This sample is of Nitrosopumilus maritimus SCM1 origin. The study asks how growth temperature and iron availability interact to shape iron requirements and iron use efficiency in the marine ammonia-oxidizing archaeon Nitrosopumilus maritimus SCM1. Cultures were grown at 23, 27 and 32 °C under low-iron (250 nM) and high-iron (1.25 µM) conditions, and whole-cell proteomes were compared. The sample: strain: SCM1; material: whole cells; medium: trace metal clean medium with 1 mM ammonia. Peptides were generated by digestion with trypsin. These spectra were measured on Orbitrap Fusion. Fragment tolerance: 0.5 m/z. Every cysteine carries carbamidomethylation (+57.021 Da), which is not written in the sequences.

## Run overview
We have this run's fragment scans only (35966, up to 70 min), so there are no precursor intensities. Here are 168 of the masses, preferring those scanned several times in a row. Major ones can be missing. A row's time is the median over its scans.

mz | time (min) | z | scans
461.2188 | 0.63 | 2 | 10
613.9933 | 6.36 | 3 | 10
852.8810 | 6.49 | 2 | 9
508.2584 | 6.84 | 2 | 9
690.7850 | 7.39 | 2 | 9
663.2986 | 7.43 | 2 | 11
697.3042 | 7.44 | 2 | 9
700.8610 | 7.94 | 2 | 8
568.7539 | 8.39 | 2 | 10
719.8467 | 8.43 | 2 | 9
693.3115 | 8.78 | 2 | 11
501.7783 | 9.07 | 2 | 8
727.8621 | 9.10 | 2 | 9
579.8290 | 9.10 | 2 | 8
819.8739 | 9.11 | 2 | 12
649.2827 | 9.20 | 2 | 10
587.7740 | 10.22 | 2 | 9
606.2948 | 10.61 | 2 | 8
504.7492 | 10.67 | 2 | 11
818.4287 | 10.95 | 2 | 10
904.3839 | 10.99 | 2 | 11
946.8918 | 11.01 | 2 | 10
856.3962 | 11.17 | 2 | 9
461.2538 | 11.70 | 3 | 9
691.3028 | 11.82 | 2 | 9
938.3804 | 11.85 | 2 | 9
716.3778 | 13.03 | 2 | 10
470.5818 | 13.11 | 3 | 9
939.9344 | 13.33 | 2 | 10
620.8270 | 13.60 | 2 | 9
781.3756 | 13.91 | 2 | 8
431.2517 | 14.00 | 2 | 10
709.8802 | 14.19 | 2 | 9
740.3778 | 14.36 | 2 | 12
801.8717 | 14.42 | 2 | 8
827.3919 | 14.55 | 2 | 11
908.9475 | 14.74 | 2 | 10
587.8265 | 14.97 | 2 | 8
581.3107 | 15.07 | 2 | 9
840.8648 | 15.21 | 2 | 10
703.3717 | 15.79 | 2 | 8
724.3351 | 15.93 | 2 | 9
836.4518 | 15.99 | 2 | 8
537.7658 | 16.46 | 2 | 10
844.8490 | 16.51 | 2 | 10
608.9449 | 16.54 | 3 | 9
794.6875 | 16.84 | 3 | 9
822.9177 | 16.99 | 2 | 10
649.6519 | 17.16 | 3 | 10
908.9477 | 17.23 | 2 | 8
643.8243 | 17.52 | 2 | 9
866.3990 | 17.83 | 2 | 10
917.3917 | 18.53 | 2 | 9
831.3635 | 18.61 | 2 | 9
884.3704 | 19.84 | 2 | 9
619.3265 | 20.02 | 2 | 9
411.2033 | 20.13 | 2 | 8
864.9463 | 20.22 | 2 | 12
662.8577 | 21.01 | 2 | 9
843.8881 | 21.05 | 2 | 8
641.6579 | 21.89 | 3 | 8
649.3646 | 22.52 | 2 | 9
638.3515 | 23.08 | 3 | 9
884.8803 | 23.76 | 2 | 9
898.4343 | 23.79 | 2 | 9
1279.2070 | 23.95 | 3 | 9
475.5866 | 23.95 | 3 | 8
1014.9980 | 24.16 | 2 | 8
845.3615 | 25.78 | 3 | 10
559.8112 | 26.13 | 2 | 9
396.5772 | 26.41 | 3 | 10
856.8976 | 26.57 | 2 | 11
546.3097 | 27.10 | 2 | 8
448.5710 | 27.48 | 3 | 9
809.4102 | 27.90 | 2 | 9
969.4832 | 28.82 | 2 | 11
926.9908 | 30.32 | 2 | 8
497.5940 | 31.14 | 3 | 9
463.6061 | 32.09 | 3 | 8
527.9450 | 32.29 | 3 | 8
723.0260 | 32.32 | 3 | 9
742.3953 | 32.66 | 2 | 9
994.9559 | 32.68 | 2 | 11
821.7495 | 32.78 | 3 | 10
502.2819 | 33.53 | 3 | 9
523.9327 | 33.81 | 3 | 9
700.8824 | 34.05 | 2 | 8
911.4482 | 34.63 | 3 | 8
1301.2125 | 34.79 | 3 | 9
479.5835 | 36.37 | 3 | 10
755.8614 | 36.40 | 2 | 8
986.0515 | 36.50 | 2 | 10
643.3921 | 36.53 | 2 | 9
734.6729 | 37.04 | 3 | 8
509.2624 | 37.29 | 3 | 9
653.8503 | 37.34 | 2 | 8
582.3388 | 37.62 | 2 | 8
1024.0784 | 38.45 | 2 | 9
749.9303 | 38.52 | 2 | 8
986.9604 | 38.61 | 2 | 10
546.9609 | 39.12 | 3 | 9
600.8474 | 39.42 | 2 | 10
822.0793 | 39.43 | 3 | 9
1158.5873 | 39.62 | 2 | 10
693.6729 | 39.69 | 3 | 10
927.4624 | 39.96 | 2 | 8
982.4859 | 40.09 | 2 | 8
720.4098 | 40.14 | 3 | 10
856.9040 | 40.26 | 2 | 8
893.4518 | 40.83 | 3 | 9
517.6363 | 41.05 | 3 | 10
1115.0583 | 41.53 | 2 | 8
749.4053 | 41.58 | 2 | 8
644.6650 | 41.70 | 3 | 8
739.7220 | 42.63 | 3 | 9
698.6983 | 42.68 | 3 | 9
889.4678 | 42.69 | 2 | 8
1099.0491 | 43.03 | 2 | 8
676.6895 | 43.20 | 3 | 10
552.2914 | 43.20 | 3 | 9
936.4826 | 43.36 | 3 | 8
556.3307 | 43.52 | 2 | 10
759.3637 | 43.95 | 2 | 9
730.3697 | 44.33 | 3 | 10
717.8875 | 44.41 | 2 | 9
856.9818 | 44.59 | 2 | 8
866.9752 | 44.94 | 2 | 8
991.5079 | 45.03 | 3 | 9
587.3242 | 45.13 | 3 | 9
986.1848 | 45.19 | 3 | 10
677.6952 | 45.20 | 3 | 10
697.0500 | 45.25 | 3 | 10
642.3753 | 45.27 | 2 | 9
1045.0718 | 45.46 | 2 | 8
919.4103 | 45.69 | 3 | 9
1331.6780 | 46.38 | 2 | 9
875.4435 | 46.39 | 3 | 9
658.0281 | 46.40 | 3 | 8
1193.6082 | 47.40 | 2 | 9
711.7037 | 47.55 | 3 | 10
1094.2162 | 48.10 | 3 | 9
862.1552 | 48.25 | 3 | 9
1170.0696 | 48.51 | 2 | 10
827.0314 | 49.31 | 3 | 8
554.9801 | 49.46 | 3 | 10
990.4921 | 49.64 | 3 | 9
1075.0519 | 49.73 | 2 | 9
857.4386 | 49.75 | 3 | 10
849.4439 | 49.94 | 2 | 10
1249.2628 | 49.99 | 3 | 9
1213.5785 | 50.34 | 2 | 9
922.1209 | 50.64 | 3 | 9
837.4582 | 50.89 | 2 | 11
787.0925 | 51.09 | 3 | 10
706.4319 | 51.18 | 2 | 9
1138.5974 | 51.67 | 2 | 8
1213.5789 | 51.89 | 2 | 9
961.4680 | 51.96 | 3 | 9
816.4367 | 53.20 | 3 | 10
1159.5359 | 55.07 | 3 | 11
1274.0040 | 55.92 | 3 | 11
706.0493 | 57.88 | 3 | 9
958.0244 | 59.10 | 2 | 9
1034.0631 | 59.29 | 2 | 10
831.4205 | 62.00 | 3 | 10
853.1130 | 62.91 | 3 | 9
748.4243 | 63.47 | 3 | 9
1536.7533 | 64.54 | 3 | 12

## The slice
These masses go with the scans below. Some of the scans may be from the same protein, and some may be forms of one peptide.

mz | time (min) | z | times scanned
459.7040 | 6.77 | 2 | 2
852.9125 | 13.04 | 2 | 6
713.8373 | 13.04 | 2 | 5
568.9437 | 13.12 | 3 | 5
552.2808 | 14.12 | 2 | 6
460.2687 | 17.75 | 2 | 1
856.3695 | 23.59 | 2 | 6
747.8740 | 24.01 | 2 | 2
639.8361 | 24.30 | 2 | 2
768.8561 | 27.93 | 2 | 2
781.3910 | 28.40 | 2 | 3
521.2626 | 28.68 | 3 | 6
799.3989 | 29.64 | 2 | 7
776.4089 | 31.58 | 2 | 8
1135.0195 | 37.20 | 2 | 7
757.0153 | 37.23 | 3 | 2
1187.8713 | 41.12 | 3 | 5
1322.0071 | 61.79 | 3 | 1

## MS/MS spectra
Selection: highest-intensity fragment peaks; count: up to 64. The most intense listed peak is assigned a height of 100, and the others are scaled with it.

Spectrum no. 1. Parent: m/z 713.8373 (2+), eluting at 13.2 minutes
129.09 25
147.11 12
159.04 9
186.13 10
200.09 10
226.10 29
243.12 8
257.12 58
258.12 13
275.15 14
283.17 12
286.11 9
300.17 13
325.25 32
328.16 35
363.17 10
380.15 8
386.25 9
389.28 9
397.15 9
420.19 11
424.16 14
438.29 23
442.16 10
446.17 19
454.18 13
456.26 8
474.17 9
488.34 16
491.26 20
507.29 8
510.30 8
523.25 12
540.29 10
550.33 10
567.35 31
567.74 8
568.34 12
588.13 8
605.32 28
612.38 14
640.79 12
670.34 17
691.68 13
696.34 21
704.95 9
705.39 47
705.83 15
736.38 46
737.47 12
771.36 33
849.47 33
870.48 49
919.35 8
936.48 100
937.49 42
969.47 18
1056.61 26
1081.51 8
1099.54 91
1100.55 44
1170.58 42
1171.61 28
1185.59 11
Sequences that fit:
  AGQAYSIMNSEQK (99%)
From: Uncharacterized protein (Nmar_0896, A9A281)
Peak assignments: 936.48 [y8], 1099.54 [y9], 257.12 [b3], 736.38 [y6], 1100.55 [y9 isotope], 937.49 [y8 isotope], 1170.58 [y10], 328.16 [b4], 849.47 [y7], 605.32 [y5], 1171.61 [y10 isotope], 129.09 [b2], 491.26 [b5 or y4], 275.15 [y2], 300.17 [a4], 147.11 [y1], 737.47 [y6 isotope], 550.33 [y9 2+ or a6], 386.25 [y3-H2O], 704.95 [p-H2O 2+], 474.17 [b5-NH3 or y4-NH3], 1081.51 [y9-H2O], 919.35 [b9-NH3]

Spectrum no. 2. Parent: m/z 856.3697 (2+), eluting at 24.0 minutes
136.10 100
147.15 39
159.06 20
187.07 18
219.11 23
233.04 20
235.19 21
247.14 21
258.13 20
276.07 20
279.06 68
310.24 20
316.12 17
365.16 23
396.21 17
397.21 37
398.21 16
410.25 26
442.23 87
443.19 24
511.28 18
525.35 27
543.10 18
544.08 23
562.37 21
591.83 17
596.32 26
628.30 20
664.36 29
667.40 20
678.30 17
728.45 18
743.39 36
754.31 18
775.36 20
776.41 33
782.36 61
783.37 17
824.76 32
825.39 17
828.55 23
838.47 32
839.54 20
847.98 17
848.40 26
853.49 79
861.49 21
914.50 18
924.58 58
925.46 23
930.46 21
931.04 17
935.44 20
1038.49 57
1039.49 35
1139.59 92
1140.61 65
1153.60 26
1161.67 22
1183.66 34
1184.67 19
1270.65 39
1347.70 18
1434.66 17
Sequences that fit:
  YDYMTNAADAAQSYK (99%)
From: Glutamine synthetase (Nmar_1790, A9A3Y6)
Peak assignments: 1139.59 [y11], 442.23 [b3], 853.49 [y8], 279.06 [b2], 1140.61 [y11 isotope], 782.36 [y7], 924.58 [y9], 1038.49 [y10], 147.15 [y1], 1270.65 [y12], 397.21 [y3], 1039.49 [y10 isotope], 525.35 [y4], 596.32 [y5], 443.19 [b3 isotope], 925.46 [y9 isotope], 930.46 [b8], 667.40 [y6], 310.24 [y2], 783.37 [y7 isotope]

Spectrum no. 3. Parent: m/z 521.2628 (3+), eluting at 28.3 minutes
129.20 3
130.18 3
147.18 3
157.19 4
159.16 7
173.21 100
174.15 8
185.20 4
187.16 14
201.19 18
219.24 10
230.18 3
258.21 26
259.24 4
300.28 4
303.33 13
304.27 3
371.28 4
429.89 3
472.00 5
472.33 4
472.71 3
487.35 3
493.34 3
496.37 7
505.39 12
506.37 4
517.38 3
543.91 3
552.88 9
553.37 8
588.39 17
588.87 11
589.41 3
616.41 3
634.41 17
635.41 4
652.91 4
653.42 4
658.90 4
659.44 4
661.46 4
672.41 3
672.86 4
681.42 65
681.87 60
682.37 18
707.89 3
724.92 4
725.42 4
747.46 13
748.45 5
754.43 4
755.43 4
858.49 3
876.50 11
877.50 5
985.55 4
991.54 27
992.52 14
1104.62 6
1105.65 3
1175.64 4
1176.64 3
Sequences that fit:
  SLGEALDELESDRK (99%)
From: Glutamine synthetase (Nmar_1790, A9A3Y6)
Peak assignments: 173.21 [a2], 681.42 [y12 2+], 991.54 [y8], 258.21 [b3], 201.19 [b2], 588.39 [y10 2+], 634.41 [y5], 992.52 [y8 isotope], 303.33 [y2], 747.46 [y6], 505.39 [y4], 876.50 [y7], 552.88 [y9 2+], 496.37 [y8 2+], 1104.62 [y9], 748.45 [y6 isotope], 877.50 [y7 isotope], 635.41 [y5 isotope], 506.37 [y4 isotope], 1175.64 [y10], 652.91 [y11 2+], 1176.64 [y10 isotope], 129.20 [y1-H2O], 1105.65 [y9 isotope], 858.49 [y7-H2O], 147.18 [y1], 616.41 [y5-H2O], 230.18 [a3]

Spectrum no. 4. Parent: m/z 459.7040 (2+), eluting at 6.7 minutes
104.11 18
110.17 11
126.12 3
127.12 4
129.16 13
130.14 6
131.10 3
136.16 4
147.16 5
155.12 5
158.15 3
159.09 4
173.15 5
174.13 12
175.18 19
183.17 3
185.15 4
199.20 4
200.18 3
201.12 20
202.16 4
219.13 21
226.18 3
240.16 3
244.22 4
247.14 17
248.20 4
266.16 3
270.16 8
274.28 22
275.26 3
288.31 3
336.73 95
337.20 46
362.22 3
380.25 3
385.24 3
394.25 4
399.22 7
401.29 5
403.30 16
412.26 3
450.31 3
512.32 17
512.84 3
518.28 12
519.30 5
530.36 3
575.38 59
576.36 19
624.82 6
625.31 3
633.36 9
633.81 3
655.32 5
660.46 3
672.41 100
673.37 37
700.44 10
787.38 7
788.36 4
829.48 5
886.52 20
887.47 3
Sequences that fit:
  MDPGDEVR (99%)
From: Glutamine synthetase (Nmar_1790, A9A3Y6)
Peak assignments: 672.41 [y6], 336.73 [y6 2+], 575.38 [y5], 673.37 [y6 isotope], 274.28 [y2], 219.13 [a2], 175.18 [y1], 576.36 [y5 isotope], 247.14 [b2], 403.30 [y3], 518.28 [y4], 787.38 [y7], 655.32 [y6-NH3], 401.29 [b4], 519.30 [y4 isotope], 788.36 [y7 isotope], 394.25 [y7 2+], 158.15 [y1-NH3]

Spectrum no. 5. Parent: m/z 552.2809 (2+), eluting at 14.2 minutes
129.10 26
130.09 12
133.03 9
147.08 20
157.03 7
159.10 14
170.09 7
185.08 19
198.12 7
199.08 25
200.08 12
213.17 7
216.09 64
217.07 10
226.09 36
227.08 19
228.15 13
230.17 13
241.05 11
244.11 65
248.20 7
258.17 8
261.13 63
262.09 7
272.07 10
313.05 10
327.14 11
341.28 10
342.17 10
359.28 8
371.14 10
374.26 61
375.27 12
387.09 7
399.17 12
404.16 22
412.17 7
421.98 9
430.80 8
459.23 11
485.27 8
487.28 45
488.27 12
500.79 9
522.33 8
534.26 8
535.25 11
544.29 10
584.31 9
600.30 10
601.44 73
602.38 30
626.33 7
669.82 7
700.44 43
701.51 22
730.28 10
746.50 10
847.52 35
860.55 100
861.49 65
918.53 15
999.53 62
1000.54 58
Sequences that fit:
  NECVNILNK (99%)
From: Glutamine synthetase (Nmar_1790, A9A3Y6)
Peak assignments: 860.55 [y7], 601.44 [y5], 861.49 [y7 isotope], 244.11 [b2], 216.09 [a2], 261.13 [y2], 374.26 [y3], 487.28 [y4], 700.44 [y6], 226.09 [b2-H2O], 602.38 [y5 isotope], 129.10 [y1-H2O], 404.16 [b3], 701.51 [y6 isotope], 147.08 [y1], 488.27 [y4 isotope], 375.27 [y3 isotope], 600.30 [b5-NH3], 730.28 [b6], 584.31 [y5-NH3], 485.27 [b4-H2O], 430.80 [y7 2+], 387.09 [b3-NH3]

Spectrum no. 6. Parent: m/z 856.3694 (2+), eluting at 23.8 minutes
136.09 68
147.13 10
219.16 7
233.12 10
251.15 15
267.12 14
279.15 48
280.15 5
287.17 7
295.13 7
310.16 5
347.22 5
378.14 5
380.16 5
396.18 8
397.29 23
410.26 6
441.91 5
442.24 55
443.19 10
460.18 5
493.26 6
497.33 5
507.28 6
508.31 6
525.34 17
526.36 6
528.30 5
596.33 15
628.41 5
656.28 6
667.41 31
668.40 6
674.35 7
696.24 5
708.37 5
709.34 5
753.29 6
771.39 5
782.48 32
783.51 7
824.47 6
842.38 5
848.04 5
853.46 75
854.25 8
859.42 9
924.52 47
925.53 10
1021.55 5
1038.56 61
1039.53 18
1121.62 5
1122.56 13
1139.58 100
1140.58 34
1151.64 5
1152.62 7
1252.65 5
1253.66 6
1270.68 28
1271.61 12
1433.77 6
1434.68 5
The same precursor as scan 2 and at about the same time. Recurring here: that scan's y5, y6, y7, y8, y9, y10, y11 and y12.
Sequences that fit:
  YDYMTNAADAAQSYK (99%)
From: Glutamine synthetase (Nmar_1790, A9A3Y6)
Peak assignments: 1139.58 [y11], 853.46 [y8], 1038.56 [y10], 442.24 [b3], 279.15 [b2], 924.52 [y9], 1140.58 [y11 isotope], 782.48 [y7], 667.41 [y6], 1270.68 [y12], 397.29 [y3], 1039.53 [y10 isotope], 525.34 [y4], 596.33 [y5], 251.15 [a2], 1122.56 [y11-NH3], 1271.61 [y12 isotope], 925.53 [y9 isotope], 443.19 [b3 isotope], 147.13 [y1], 859.42 [b7], 674.35 [b5], 783.51 [y7 isotope], 1433.77 [y13], 1253.66 [y12-NH3], 508.31 [y4-NH3], 668.40 [y6 isotope], 526.36 [y4 isotope], 656.28 [b5-H2O], 507.28 [y4-H2O], 310.16 [y2], 1121.62 [y11-H2O], 842.38 [b7-NH3], 380.16 [y3-NH3], 1021.55 [y10-NH3], 1434.68 [y13 isotope], 771.39 [b6-NH3], 1252.65 [y12-H2O]

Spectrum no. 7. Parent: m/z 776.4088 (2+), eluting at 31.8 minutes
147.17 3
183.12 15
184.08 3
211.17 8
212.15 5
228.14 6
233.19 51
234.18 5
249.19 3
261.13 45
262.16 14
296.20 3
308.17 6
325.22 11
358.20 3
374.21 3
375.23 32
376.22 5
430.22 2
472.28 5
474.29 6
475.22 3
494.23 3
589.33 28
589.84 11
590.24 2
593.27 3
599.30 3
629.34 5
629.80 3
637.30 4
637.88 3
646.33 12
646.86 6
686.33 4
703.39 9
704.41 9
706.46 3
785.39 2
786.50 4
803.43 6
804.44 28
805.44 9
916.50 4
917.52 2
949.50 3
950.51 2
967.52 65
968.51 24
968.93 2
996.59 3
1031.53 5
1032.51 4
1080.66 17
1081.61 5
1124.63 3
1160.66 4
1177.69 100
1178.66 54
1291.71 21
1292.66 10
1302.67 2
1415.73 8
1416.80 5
Sequences that fit:
  FLNPIYTNDVIDK (99%)
From: Glutamine synthetase (Nmar_1790, A9A3Y6)
Peak assignments: 1177.69 [y10], 967.52 [y8], 1178.66 [y10 isotope], 233.19 [a2], 261.13 [b2], 375.23 [y3 or b3], 589.33 [y5], 804.44 [y7], 968.51 [y8 isotope], 1291.71 [y11], 1080.66 [y9], 262.16 [y2], 646.33 [y11 2+], 1292.66 [y11 isotope], 703.39 [y6], 805.44 [y7 isotope], 474.29 [y4], 1081.61 [y9 isotope], 472.28 [b4], 686.33 [y6-NH3], 786.50 [y7-H2O], 949.50 [y8-H2O], 147.17 [y1]

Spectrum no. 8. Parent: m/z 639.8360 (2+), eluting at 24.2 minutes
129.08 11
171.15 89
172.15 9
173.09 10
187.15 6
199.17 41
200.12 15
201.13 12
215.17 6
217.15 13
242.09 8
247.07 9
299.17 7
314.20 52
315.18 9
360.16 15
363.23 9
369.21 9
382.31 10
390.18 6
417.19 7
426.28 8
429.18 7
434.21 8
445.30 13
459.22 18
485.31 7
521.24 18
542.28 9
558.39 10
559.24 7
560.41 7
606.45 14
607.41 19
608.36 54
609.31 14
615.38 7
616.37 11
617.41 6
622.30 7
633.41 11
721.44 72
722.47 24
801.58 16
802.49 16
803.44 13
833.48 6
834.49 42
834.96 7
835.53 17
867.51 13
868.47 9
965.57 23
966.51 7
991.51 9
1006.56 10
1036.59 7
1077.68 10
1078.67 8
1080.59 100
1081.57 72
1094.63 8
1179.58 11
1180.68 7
Sequences that fit:
  VVDMLLSSASEK (99%)
From: Adenylate/guanylate cyclase (Nmar_0850, A9A1B1)
Peak assignments: 1080.59 [y10], 171.15 [a2], 721.44 [y7], 1081.57 [y10 isotope], 608.36 [y6], 314.20 [b3], 834.49 [y8], 199.17 [b2], 722.47 [y7 isotope], 965.57 [y9], 521.24 [y5], 609.31 [y6 isotope], 445.30 [b4], 129.08 [y1-H2O], 1179.58 [y11], 558.39 [b5], 363.23 [y3], 434.21 [y4], 1180.68 [y11 isotope], 966.51 [y9 isotope]

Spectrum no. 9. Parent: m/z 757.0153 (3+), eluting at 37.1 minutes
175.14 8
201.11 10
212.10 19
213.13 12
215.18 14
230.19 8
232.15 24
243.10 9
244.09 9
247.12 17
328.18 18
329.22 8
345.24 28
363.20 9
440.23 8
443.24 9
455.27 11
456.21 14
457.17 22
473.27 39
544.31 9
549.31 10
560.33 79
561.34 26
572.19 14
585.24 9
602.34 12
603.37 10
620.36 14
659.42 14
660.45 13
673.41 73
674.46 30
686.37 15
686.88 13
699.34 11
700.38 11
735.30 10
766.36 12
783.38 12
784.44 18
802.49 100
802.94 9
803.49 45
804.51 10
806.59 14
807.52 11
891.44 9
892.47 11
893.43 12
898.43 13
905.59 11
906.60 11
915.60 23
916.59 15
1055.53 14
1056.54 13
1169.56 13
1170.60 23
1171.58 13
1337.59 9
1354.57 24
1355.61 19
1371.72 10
Sequences that fit:
  GTENAFYDPDDEIELSQLGR (99%)
From: Glutamine synthetase (Nmar_1790, A9A3Y6)
Peak assignments: 802.49 [y7], 560.33 [y5], 673.41 [y6], 473.27 [y4 or b5], 674.46 [y6 isotope], 345.24 [y3], 561.34 [y5 isotope], 1354.57 [b12], 232.15 [y2], 915.60 [y8], 1355.61 [b12 isotope], 784.44 [y7-H2O], 916.59 [y8 isotope], 686.37 [y12 2+], 456.21 [b5-NH3 or y4-NH3], 620.36 [b6], 215.18 [y2-NH3], 898.43 [b8], 783.38 [b7], 602.34 [b6-H2O], 766.36 [b7-NH3], 455.27 [y4-H2O or b5-H2O], 1371.72 [y12], 175.14 [y1]

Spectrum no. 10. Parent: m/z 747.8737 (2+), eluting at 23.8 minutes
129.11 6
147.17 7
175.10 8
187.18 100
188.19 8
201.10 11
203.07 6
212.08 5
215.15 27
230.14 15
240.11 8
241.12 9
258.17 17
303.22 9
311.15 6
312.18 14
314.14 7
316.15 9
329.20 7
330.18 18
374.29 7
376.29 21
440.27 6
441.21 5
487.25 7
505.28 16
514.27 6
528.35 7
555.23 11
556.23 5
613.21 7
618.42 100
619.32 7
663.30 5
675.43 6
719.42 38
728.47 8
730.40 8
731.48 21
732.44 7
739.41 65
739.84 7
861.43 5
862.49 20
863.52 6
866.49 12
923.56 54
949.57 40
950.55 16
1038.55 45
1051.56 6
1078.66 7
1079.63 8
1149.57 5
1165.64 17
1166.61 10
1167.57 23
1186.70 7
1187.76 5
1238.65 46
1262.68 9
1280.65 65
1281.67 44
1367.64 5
Sequences that fit:
  TLDSESMILETQK (99%)
From: Adenylate/guanylate cyclase (Nmar_0850, A9A1B1)
Peak assignments: 187.18 [a2], 618.42 [y5], 1280.65 [y11], 1281.67 [y11 isotope], 949.57 [y8], 215.15 [b2], 376.29 [y3], 731.48 [y6], 862.49 [y7], 330.18 [b3], 1165.64 [y10], 258.17 [y2-NH3], 505.28 [y4], 950.55 [y8 isotope], 312.18 [b3-H2O], 1166.61 [y10 isotope], 1262.68 [y11-H2O], 528.35 [b5-H2O], 1078.66 [y9], 487.25 [y4-H2O], 619.32 [y5 isotope], 732.44 [y6 isotope], 147.17 [y1], 129.11 [y1-H2O], 863.52 [y7 isotope]

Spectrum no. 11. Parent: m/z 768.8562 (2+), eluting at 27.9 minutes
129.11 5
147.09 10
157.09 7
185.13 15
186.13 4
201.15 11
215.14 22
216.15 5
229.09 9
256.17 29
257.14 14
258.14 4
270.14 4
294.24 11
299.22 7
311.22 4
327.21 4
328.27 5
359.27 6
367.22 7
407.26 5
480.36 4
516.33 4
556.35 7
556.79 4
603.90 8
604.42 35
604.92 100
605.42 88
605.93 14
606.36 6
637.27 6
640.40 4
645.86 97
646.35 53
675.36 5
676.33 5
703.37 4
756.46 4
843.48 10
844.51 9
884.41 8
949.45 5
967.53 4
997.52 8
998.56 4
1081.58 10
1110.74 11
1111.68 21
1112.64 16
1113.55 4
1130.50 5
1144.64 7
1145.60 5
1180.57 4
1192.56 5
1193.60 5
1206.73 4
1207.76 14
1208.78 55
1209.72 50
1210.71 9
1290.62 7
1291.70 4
Relative to scan 4, the neutral mass is about 618.30 Da heavier. Shifted by that mass, divided by the ion's charge: scan 4's y6 to 1290.62 (y11 here), y6 2+ to 645.86 (y11 2+ here), y7 2+ to 703.37 (y12 2+ here).
Sequences that fit:
  MDPGDEVRDDIFK (99%)
From: Glutamine synthetase (Nmar_1790, A9A3Y6)
Peak assignments: 645.86 [y11 2+], 294.24 [y2], 147.09 [y1], 229.09 [b2-H2O], 997.52 [b9-H2O], 1290.62 [y11], 637.27 [y5], 129.11 [y1-H2O], 407.26 [y3], 1130.50 [b10], 1291.70 [y11 isotope], 516.33 [b5], 703.37 [y12 2+], 998.56 [b9-H2O isotope]

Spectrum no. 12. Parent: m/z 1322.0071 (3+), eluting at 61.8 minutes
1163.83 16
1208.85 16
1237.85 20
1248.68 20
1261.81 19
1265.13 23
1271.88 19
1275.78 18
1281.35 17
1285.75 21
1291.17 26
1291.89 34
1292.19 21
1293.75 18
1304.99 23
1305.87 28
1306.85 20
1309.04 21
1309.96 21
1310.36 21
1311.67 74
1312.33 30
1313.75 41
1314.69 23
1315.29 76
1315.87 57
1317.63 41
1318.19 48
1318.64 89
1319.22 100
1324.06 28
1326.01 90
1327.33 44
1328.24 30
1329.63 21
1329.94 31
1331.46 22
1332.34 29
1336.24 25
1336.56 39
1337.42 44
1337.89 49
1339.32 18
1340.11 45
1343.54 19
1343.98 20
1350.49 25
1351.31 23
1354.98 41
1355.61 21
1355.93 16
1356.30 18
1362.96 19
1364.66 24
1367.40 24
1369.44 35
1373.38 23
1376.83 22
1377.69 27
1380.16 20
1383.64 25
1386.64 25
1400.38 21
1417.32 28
Sequences that fit:
  LDGSSIIGFTSIDDSDLLLKPDPNTFAIIPWMTENK (60%)
From: Glutamine synthetase (Nmar_1790, A9A3Y6), if the peptide is right
Peak assignments: 1329.94 [y23 2+], 1417.32 [b27 2+]

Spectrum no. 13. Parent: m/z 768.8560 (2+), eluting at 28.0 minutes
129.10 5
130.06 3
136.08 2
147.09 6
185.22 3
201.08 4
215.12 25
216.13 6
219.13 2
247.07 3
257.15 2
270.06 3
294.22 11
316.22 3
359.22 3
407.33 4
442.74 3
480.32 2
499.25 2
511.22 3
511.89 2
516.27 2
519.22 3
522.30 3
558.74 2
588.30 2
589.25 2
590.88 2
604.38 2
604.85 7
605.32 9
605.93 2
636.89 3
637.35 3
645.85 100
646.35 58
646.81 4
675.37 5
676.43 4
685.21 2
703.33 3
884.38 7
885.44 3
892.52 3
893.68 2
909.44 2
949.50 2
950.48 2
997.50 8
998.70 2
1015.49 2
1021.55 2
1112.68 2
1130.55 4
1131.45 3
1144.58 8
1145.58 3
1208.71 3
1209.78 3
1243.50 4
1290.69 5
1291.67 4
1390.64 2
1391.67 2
The same precursor as scan 11 and at about the same time. The peaks in common include that scan's b10, y1, y2, y3, y5, y11, y11 2+ and y12 2+.
Sequences that fit:
  MDPGDEVRDDIFK (99%)
From: Glutamine synthetase (Nmar_1790, A9A3Y6)
Peak assignments: 645.85 [y11 2+], 294.22 [y2], 997.50 [b9-H2O], 147.09 [y1], 1290.69 [y11], 129.10 [y1-H2O], 1243.50 [b11], 1130.55 [b10], 1291.67 [y11 isotope], 407.33 [y3], 316.22 [a3], 703.33 [y12 2+], 1131.45 [b10 isotope], 637.35 [y5], 892.52 [y7], 522.30 [y4], 247.07 [b2], 516.27 [b5], 1021.55 [y8], 1390.64 [b12], 1015.49 [b9], 893.68 [y7 isotope], 219.13 [a2]

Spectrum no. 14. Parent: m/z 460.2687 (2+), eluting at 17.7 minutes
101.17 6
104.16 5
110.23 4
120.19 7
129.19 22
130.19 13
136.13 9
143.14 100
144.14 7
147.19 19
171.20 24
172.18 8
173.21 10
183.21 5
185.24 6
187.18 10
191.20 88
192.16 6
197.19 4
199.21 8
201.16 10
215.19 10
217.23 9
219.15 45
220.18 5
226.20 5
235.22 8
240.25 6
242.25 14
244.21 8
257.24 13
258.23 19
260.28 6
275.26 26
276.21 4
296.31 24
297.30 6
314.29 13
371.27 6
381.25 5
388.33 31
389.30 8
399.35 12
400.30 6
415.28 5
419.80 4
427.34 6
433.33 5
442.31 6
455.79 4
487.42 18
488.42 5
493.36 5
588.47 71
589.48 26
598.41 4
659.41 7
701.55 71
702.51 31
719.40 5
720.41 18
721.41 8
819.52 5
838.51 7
Sequences that fit:
  SMITVIQK (99%)
From: Adenylate/guanylate cyclase (Nmar_0850, A9A1B1)
Peak assignments: 191.20 [a2], 588.47 [y5], 701.55 [y6], 219.15 [b2], 702.51 [y6 isotope], 388.33 [y3], 275.26 [y2], 589.48 [y5 isotope], 129.19 [y1-H2O], 258.23 [y2-NH3], 147.19 [y1], 487.42 [y4], 314.29 [b3-H2O], 257.24 [y2-H2O], 201.16 [b2-H2O], 389.30 [y3 isotope], 244.21 [y4 2+], 371.27 [y3-NH3], 488.42 [y4 isotope], 104.16 [immonium M], 433.33 [b4], 415.28 [b4-H2O]

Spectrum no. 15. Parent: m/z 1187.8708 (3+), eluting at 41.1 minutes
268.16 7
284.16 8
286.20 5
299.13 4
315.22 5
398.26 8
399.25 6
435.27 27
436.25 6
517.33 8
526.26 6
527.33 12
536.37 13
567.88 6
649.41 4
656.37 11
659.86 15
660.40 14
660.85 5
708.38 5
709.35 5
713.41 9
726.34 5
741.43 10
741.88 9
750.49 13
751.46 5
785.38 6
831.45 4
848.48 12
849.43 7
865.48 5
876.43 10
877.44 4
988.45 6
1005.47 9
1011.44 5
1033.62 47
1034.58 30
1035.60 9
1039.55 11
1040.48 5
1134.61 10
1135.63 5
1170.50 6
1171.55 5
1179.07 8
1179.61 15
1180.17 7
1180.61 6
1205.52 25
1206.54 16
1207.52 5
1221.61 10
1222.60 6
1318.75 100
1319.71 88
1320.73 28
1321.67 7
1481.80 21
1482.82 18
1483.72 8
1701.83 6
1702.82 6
Sequences that fit:
  EAPWNQSGDGYPMGLQEGYYPSTPADTLTPYR (90%)
From: Glutamine synthetase (Nmar_1790, A9A3Y6)
Peak assignments: 1318.75 [y12], 1319.71 [y12 isotope], 1033.62 [y9], 1034.58 [y9 isotope], 435.27 [y3], 1205.52 [b11], 1481.80 [y13], 1206.54 [b11 isotope], 659.86 [y12 2+], 536.37 [y4], 750.49 [y6], 848.48 [y7-NH3], 1134.61 [y10], 1221.61 [y11], 741.43 [y13 2+], 1179.07 [y21 2+], 517.33 [y9 2+], 849.43 [y7-NH3 isotope], 1222.60 [y11 isotope], 436.25 [y3 isotope], 1702.82 [y15 isotope], 785.38 [a7], 567.88 [y10 2+], 1701.83 [y15], 751.46 [y6 isotope], 1135.63 [y10 isotope], 709.35 [b6-NH3], 708.38 [b6-H2O], 865.48 [y7], 726.34 [b6], 649.41 [y5]

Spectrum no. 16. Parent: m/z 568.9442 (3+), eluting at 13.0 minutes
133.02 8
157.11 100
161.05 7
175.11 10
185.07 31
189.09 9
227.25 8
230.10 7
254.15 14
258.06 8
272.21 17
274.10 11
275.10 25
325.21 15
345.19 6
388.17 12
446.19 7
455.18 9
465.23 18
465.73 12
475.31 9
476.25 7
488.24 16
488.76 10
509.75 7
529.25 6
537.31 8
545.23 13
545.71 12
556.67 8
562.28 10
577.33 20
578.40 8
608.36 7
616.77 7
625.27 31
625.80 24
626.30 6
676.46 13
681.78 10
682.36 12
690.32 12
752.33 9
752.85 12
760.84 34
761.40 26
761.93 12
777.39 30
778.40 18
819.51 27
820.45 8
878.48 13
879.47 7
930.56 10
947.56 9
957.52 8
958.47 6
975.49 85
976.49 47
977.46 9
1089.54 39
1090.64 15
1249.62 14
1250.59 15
Sequences that fit:
  ALSAICNPTTNSYHR (99%)
From: Glutamine synthetase (Nmar_1790, A9A3Y6)
Peak assignments: 157.11 [y1-H2O or a2], 975.49 [y8], 976.49 [y8 isotope], 1089.54 [y9], 760.84 [y13 2+], 185.07 [b2], 625.27 [y10 2+], 777.39 [y6], 778.40 [y6 isotope], 465.23 [b9 2+], 272.21 [b3], 488.24 [y8 2+], 325.21 [b4-H2O], 1090.64 [y9 isotope], 254.15 [b3-H2O], 1249.62 [y10], 676.46 [y5], 878.48 [y7], 545.23 [y9 2+ or y4-NH3], 175.11 [y1], 562.28 [y4], 681.78 [y11 2+], 475.31 [y3], 455.18 [y11 3+], 957.52 [y8-H2O], 879.47 [y7 isotope]

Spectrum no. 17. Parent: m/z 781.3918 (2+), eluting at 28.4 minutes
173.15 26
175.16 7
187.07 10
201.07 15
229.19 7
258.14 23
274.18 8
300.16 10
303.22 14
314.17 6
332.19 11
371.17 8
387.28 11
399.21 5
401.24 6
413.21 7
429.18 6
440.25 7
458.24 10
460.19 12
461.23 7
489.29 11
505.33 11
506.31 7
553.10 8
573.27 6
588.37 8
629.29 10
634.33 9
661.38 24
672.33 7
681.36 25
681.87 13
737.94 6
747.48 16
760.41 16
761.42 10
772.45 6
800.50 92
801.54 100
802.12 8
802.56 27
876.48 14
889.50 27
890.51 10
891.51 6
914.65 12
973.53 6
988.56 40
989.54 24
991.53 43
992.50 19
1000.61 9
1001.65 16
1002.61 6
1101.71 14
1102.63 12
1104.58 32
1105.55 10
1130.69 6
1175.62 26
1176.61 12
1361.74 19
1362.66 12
Same neutral mass as scan 3, in a different charge state and at about the same time. The peaks in common include scan 3's y6, y7, y8, y9, y9 2+, y10, y10 2+ and y12 2+.
Sequences that fit:
  SLGEALDELESDRK (99%)
From: Glutamine synthetase (Nmar_1790, A9A3Y6)
Peak assignments: 991.53 [y8], 1104.58 [y9], 1175.62 [y10], 173.15 [a2], 681.36 [y12 2+], 258.14 [b3], 992.50 [y8 isotope], 1361.74 [y12], 747.48 [y6], 201.07 [b2], 876.48 [y7], 303.22 [y2], 1362.66 [y12 isotope], 1176.61 [y10 isotope], 387.28 [b4], 505.33 [y4], 1105.55 [y9 isotope], 458.24 [b5], 634.33 [y5], 588.37 [y10 2+], 553.10 [y9 2+], 440.25 [b5-H2O], 672.33 [y12-H2O 2+], 401.24 [y3-NH3], 772.45 [p-H2O 2+], 737.94 [y13 2+], 973.53 [y8-H2O]

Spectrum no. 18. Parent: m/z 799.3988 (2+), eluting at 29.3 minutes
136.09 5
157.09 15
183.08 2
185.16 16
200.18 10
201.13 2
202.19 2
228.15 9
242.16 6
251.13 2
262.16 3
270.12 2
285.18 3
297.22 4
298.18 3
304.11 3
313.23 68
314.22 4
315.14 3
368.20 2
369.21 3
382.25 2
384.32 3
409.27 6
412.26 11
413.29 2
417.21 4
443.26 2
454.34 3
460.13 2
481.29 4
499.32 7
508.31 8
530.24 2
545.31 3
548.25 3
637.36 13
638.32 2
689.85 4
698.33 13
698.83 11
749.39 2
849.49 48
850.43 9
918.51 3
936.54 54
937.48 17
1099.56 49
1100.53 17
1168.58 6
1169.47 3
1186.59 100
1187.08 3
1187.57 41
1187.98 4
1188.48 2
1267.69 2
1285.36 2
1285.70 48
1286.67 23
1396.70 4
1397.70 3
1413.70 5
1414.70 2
Sequences that fit:
  AIQVSYSPDEVFSR (99%)
From: Glutamine synthetase (Nmar_1790, A9A3Y6)
Peak assignments: 1186.59 [y10], 313.23 [b3], 936.54 [y8], 1099.56 [y9], 849.49 [y7], 1285.70 [y11], 1286.67 [y11 isotope], 1100.53 [y9 isotope], 937.48 [y8 isotope], 185.16 [b2], 157.09 [a2 or y1-H2O], 698.33 [y12-H2O 2+], 637.36 [y5], 412.26 [b4], 850.43 [y7 isotope], 508.31 [y4], 499.32 [b5], 1168.58 [y10-H2O], 409.27 [y3], 136.09 [immonium Y], 1413.70 [y12], 481.29 [b5-H2O], 1396.70 [y12-NH3], 262.16 [y2], 285.18 [a3], 384.32 [a4], 918.51 [y8-H2O], 1397.70 [y12-NH3 isotope], 413.29 [b4 isotope], 749.39 [b7], 1414.70 [y12 isotope], 638.32 [y5 isotope], 1267.69 [y11-H2O]

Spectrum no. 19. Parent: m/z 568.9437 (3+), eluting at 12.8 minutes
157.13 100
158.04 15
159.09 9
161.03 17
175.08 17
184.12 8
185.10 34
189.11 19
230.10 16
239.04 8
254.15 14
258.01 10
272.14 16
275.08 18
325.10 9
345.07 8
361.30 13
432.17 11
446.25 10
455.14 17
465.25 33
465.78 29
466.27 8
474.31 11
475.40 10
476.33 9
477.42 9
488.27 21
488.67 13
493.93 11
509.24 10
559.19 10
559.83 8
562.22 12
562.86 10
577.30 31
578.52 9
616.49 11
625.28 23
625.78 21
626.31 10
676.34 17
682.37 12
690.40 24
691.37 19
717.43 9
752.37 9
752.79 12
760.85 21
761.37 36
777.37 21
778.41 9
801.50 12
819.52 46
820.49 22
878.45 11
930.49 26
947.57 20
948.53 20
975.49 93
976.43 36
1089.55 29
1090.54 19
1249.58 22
The same precursor as scan 16 and at about the same time. The peaks in common include that scan's y6, y7, y8, y8 2+, y9, y10, y10 2+ and y13 2+.
Sequences that fit:
  ALSAICNPTTNSYHR (99%)
From: Glutamine synthetase (Nmar_1790, A9A3Y6)
Peak assignments: 157.13 [a2 or y1-H2O], 975.49 [y8], 976.43 [y8 isotope], 185.10 [b2], 1089.55 [y9], 625.28 [y10 2+], 1249.58 [y10], 488.27 [y8 2+], 777.37 [y6], 760.85 [y13 2+], 1090.54 [y9 isotope], 175.08 [y1], 676.34 [y5], 272.14 [b3], 254.15 [b3-H2O], 562.22 [y4], 878.45 [y7], 717.43 [y12 2+], 778.41 [y6 isotope]

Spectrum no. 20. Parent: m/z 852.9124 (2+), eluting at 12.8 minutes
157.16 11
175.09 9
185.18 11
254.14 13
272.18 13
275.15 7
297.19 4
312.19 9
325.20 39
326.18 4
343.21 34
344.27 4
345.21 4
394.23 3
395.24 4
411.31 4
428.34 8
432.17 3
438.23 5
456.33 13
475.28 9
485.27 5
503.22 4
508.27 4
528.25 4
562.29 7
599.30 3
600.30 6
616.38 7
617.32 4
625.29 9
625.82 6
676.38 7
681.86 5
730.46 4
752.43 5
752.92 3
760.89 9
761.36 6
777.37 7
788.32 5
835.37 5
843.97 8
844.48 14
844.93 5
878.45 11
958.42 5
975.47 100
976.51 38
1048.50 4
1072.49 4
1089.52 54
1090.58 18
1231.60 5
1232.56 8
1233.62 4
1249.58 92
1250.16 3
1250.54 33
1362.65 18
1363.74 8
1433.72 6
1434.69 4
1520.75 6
The same neutral mass as scan 16, at another charge and at about the same time. Recurring here: scan 16's y6, y7, y8, y9, y10, y10 2+, y11 2+ and y13 2+.
Sequences that fit:
  ALSAICNPTTNSYHR (99%)
From: Glutamine synthetase (Nmar_1790, A9A3Y6)
Peak assignments: 975.47 [y8], 1249.58 [y10], 1089.52 [y9], 325.20 [b4-H2O], 976.51 [y8 isotope], 343.21 [b4], 1362.65 [y11], 1090.58 [y9 isotope], 272.18 [b3], 456.33 [b5], 254.14 [b3-H2O], 157.16 [a2 or y1-H2O], 185.18 [b2], 878.45 [y7], 175.09 [y1], 312.19 [y2], 475.28 [y3], 760.89 [y13 2+], 625.29 [y10 2+], 1363.74 [y11 isotope], 428.34 [a5], 843.97 [p-H2O 2+], 1232.56 [y10-NH3], 616.38 [b6], 777.37 [y6], 562.29 [y4], 676.38 [y5], 1433.72 [y12], 1520.75 [y13], 958.42 [y8-NH3], 438.23 [b5-H2O], 681.86 [y11 2+], 1231.60 [y10-H2O], 730.46 [b7], 1434.69 [y12 isotope], 1072.49 [y9-NH3], 1233.62 [y10-NH3 isotope], 599.30 [b6-NH3]

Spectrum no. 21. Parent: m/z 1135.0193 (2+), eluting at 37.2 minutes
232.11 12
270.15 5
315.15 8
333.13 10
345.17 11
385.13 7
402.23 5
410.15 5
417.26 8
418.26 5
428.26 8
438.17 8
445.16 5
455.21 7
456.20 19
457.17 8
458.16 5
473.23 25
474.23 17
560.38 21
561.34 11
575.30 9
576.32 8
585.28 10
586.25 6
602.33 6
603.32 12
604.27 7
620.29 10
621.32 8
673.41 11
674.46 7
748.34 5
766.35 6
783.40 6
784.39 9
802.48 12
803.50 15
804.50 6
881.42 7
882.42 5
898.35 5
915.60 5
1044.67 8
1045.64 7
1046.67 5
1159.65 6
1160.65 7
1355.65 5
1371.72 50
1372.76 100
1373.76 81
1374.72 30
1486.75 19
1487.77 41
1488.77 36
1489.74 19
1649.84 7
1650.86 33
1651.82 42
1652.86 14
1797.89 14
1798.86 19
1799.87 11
The same neutral mass as scan 9, in a different charge state and at about the same time. The peaks in common include that scan's b8, y2, y3, y5, y6, y7, y8 and y12.
Sequences that fit:
  GTENAFYDPDDEIELSQLGR (98%)
From: Glutamine synthetase (Nmar_1790, A9A3Y6)
Peak assignments: 1371.72 [y12], 473.23 [b5 or y4], 560.38 [y5], 456.20 [b5-NH3], 1486.75 [y13], 802.48 [y7], 232.11 [y2], 603.32 [b6-NH3], 345.17 [y3], 673.41 [y6], 620.29 [b6], 784.39 [y7-H2O], 1044.67 [y9], 455.21 [b5-H2O], 1649.84 [y14], 881.42 [b8-NH3], 385.13 [b4-NH3], 1159.65 [y10], 766.35 [b7-NH3], 783.40 [b7], 602.33 [b6-H2O], 402.23 [b4], 445.16 [a5], 915.60 [y8], 270.15 [b3-H2O], 898.35 [b8], 882.42 [b8-NH3 isotope]

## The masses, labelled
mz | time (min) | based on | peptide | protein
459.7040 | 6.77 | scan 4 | MDPGDEVR | Glutamine synthetase (A9A3Y6)
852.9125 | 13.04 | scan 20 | ALSAICNPTTNSYHR | Glutamine synthetase (A9A3Y6)
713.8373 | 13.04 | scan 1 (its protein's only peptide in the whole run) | AGQAYSIMNSEQK | Uncharacterized protein (A9A281) (rests on one peptide)
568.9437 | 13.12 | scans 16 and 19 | ALSAICNPTTNSYHR | Glutamine synthetase (A9A3Y6)
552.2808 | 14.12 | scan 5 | NECVNILNK | Glutamine synthetase (A9A3Y6)
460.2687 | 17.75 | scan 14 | SMITVIQK | Adenylate/guanylate cyclase (A9A1B1)
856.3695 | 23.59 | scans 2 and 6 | YDYMTNAADAAQSYK | Glutamine synthetase (A9A3Y6)
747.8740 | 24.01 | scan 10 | TLDSESMILETQK | Adenylate/guanylate cyclase (A9A1B1)
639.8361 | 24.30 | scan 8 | VVDMLLSSASEK | Adenylate/guanylate cyclase (A9A1B1)
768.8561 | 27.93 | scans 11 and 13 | MDPGDEVRDDIFK | Glutamine synthetase (A9A3Y6)
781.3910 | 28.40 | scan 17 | SLGEALDELESDRK | Glutamine synthetase (A9A3Y6)
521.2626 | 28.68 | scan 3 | SLGEALDELESDRK | Glutamine synthetase (A9A3Y6)
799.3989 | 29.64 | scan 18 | AIQVSYSPDEVFSR | Glutamine synthetase (A9A3Y6)
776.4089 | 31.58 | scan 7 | FLNPIYTNDVIDK | Glutamine synthetase (A9A3Y6)
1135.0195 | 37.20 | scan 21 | GTENAFYDPDDEIELSQLGR | Glutamine synthetase (A9A3Y6)
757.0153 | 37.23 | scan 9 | GTENAFYDPDDEIELSQLGR | Glutamine synthetase (A9A3Y6)
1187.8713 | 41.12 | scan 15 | EAPWNQSGDGYPMGLQEGYYPSTPADTLTPYR | Glutamine synthetase (A9A3Y6)
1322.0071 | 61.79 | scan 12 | LDGSSIIGFTSIDDSDLLLKPDPNTFAIIPWMTENK (uncertain) | Glutamine synthetase (A9A3Y6), if the peptide is right

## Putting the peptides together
- Scans 2, 3, 4, 5, 6, 7, 9, 11, 13, 15, 16, 17, 18, 19, 20 and 21: 10 peptides of Glutamine synthetase (Nmar_1790, A9A3Y6). These scans cover residues 14-27, 177-217, 242-256, 294-313, 325-339, 408-420 and 437-463 of its 490 residues. Scan 12 may belong here too.
- Scans 8, 10 and 14: 3 peptides of Adenylate/guanylate cyclase (Nmar_0850, A9A1B1). These scans cover residues 32-56 and 164-171 of its 278 residues.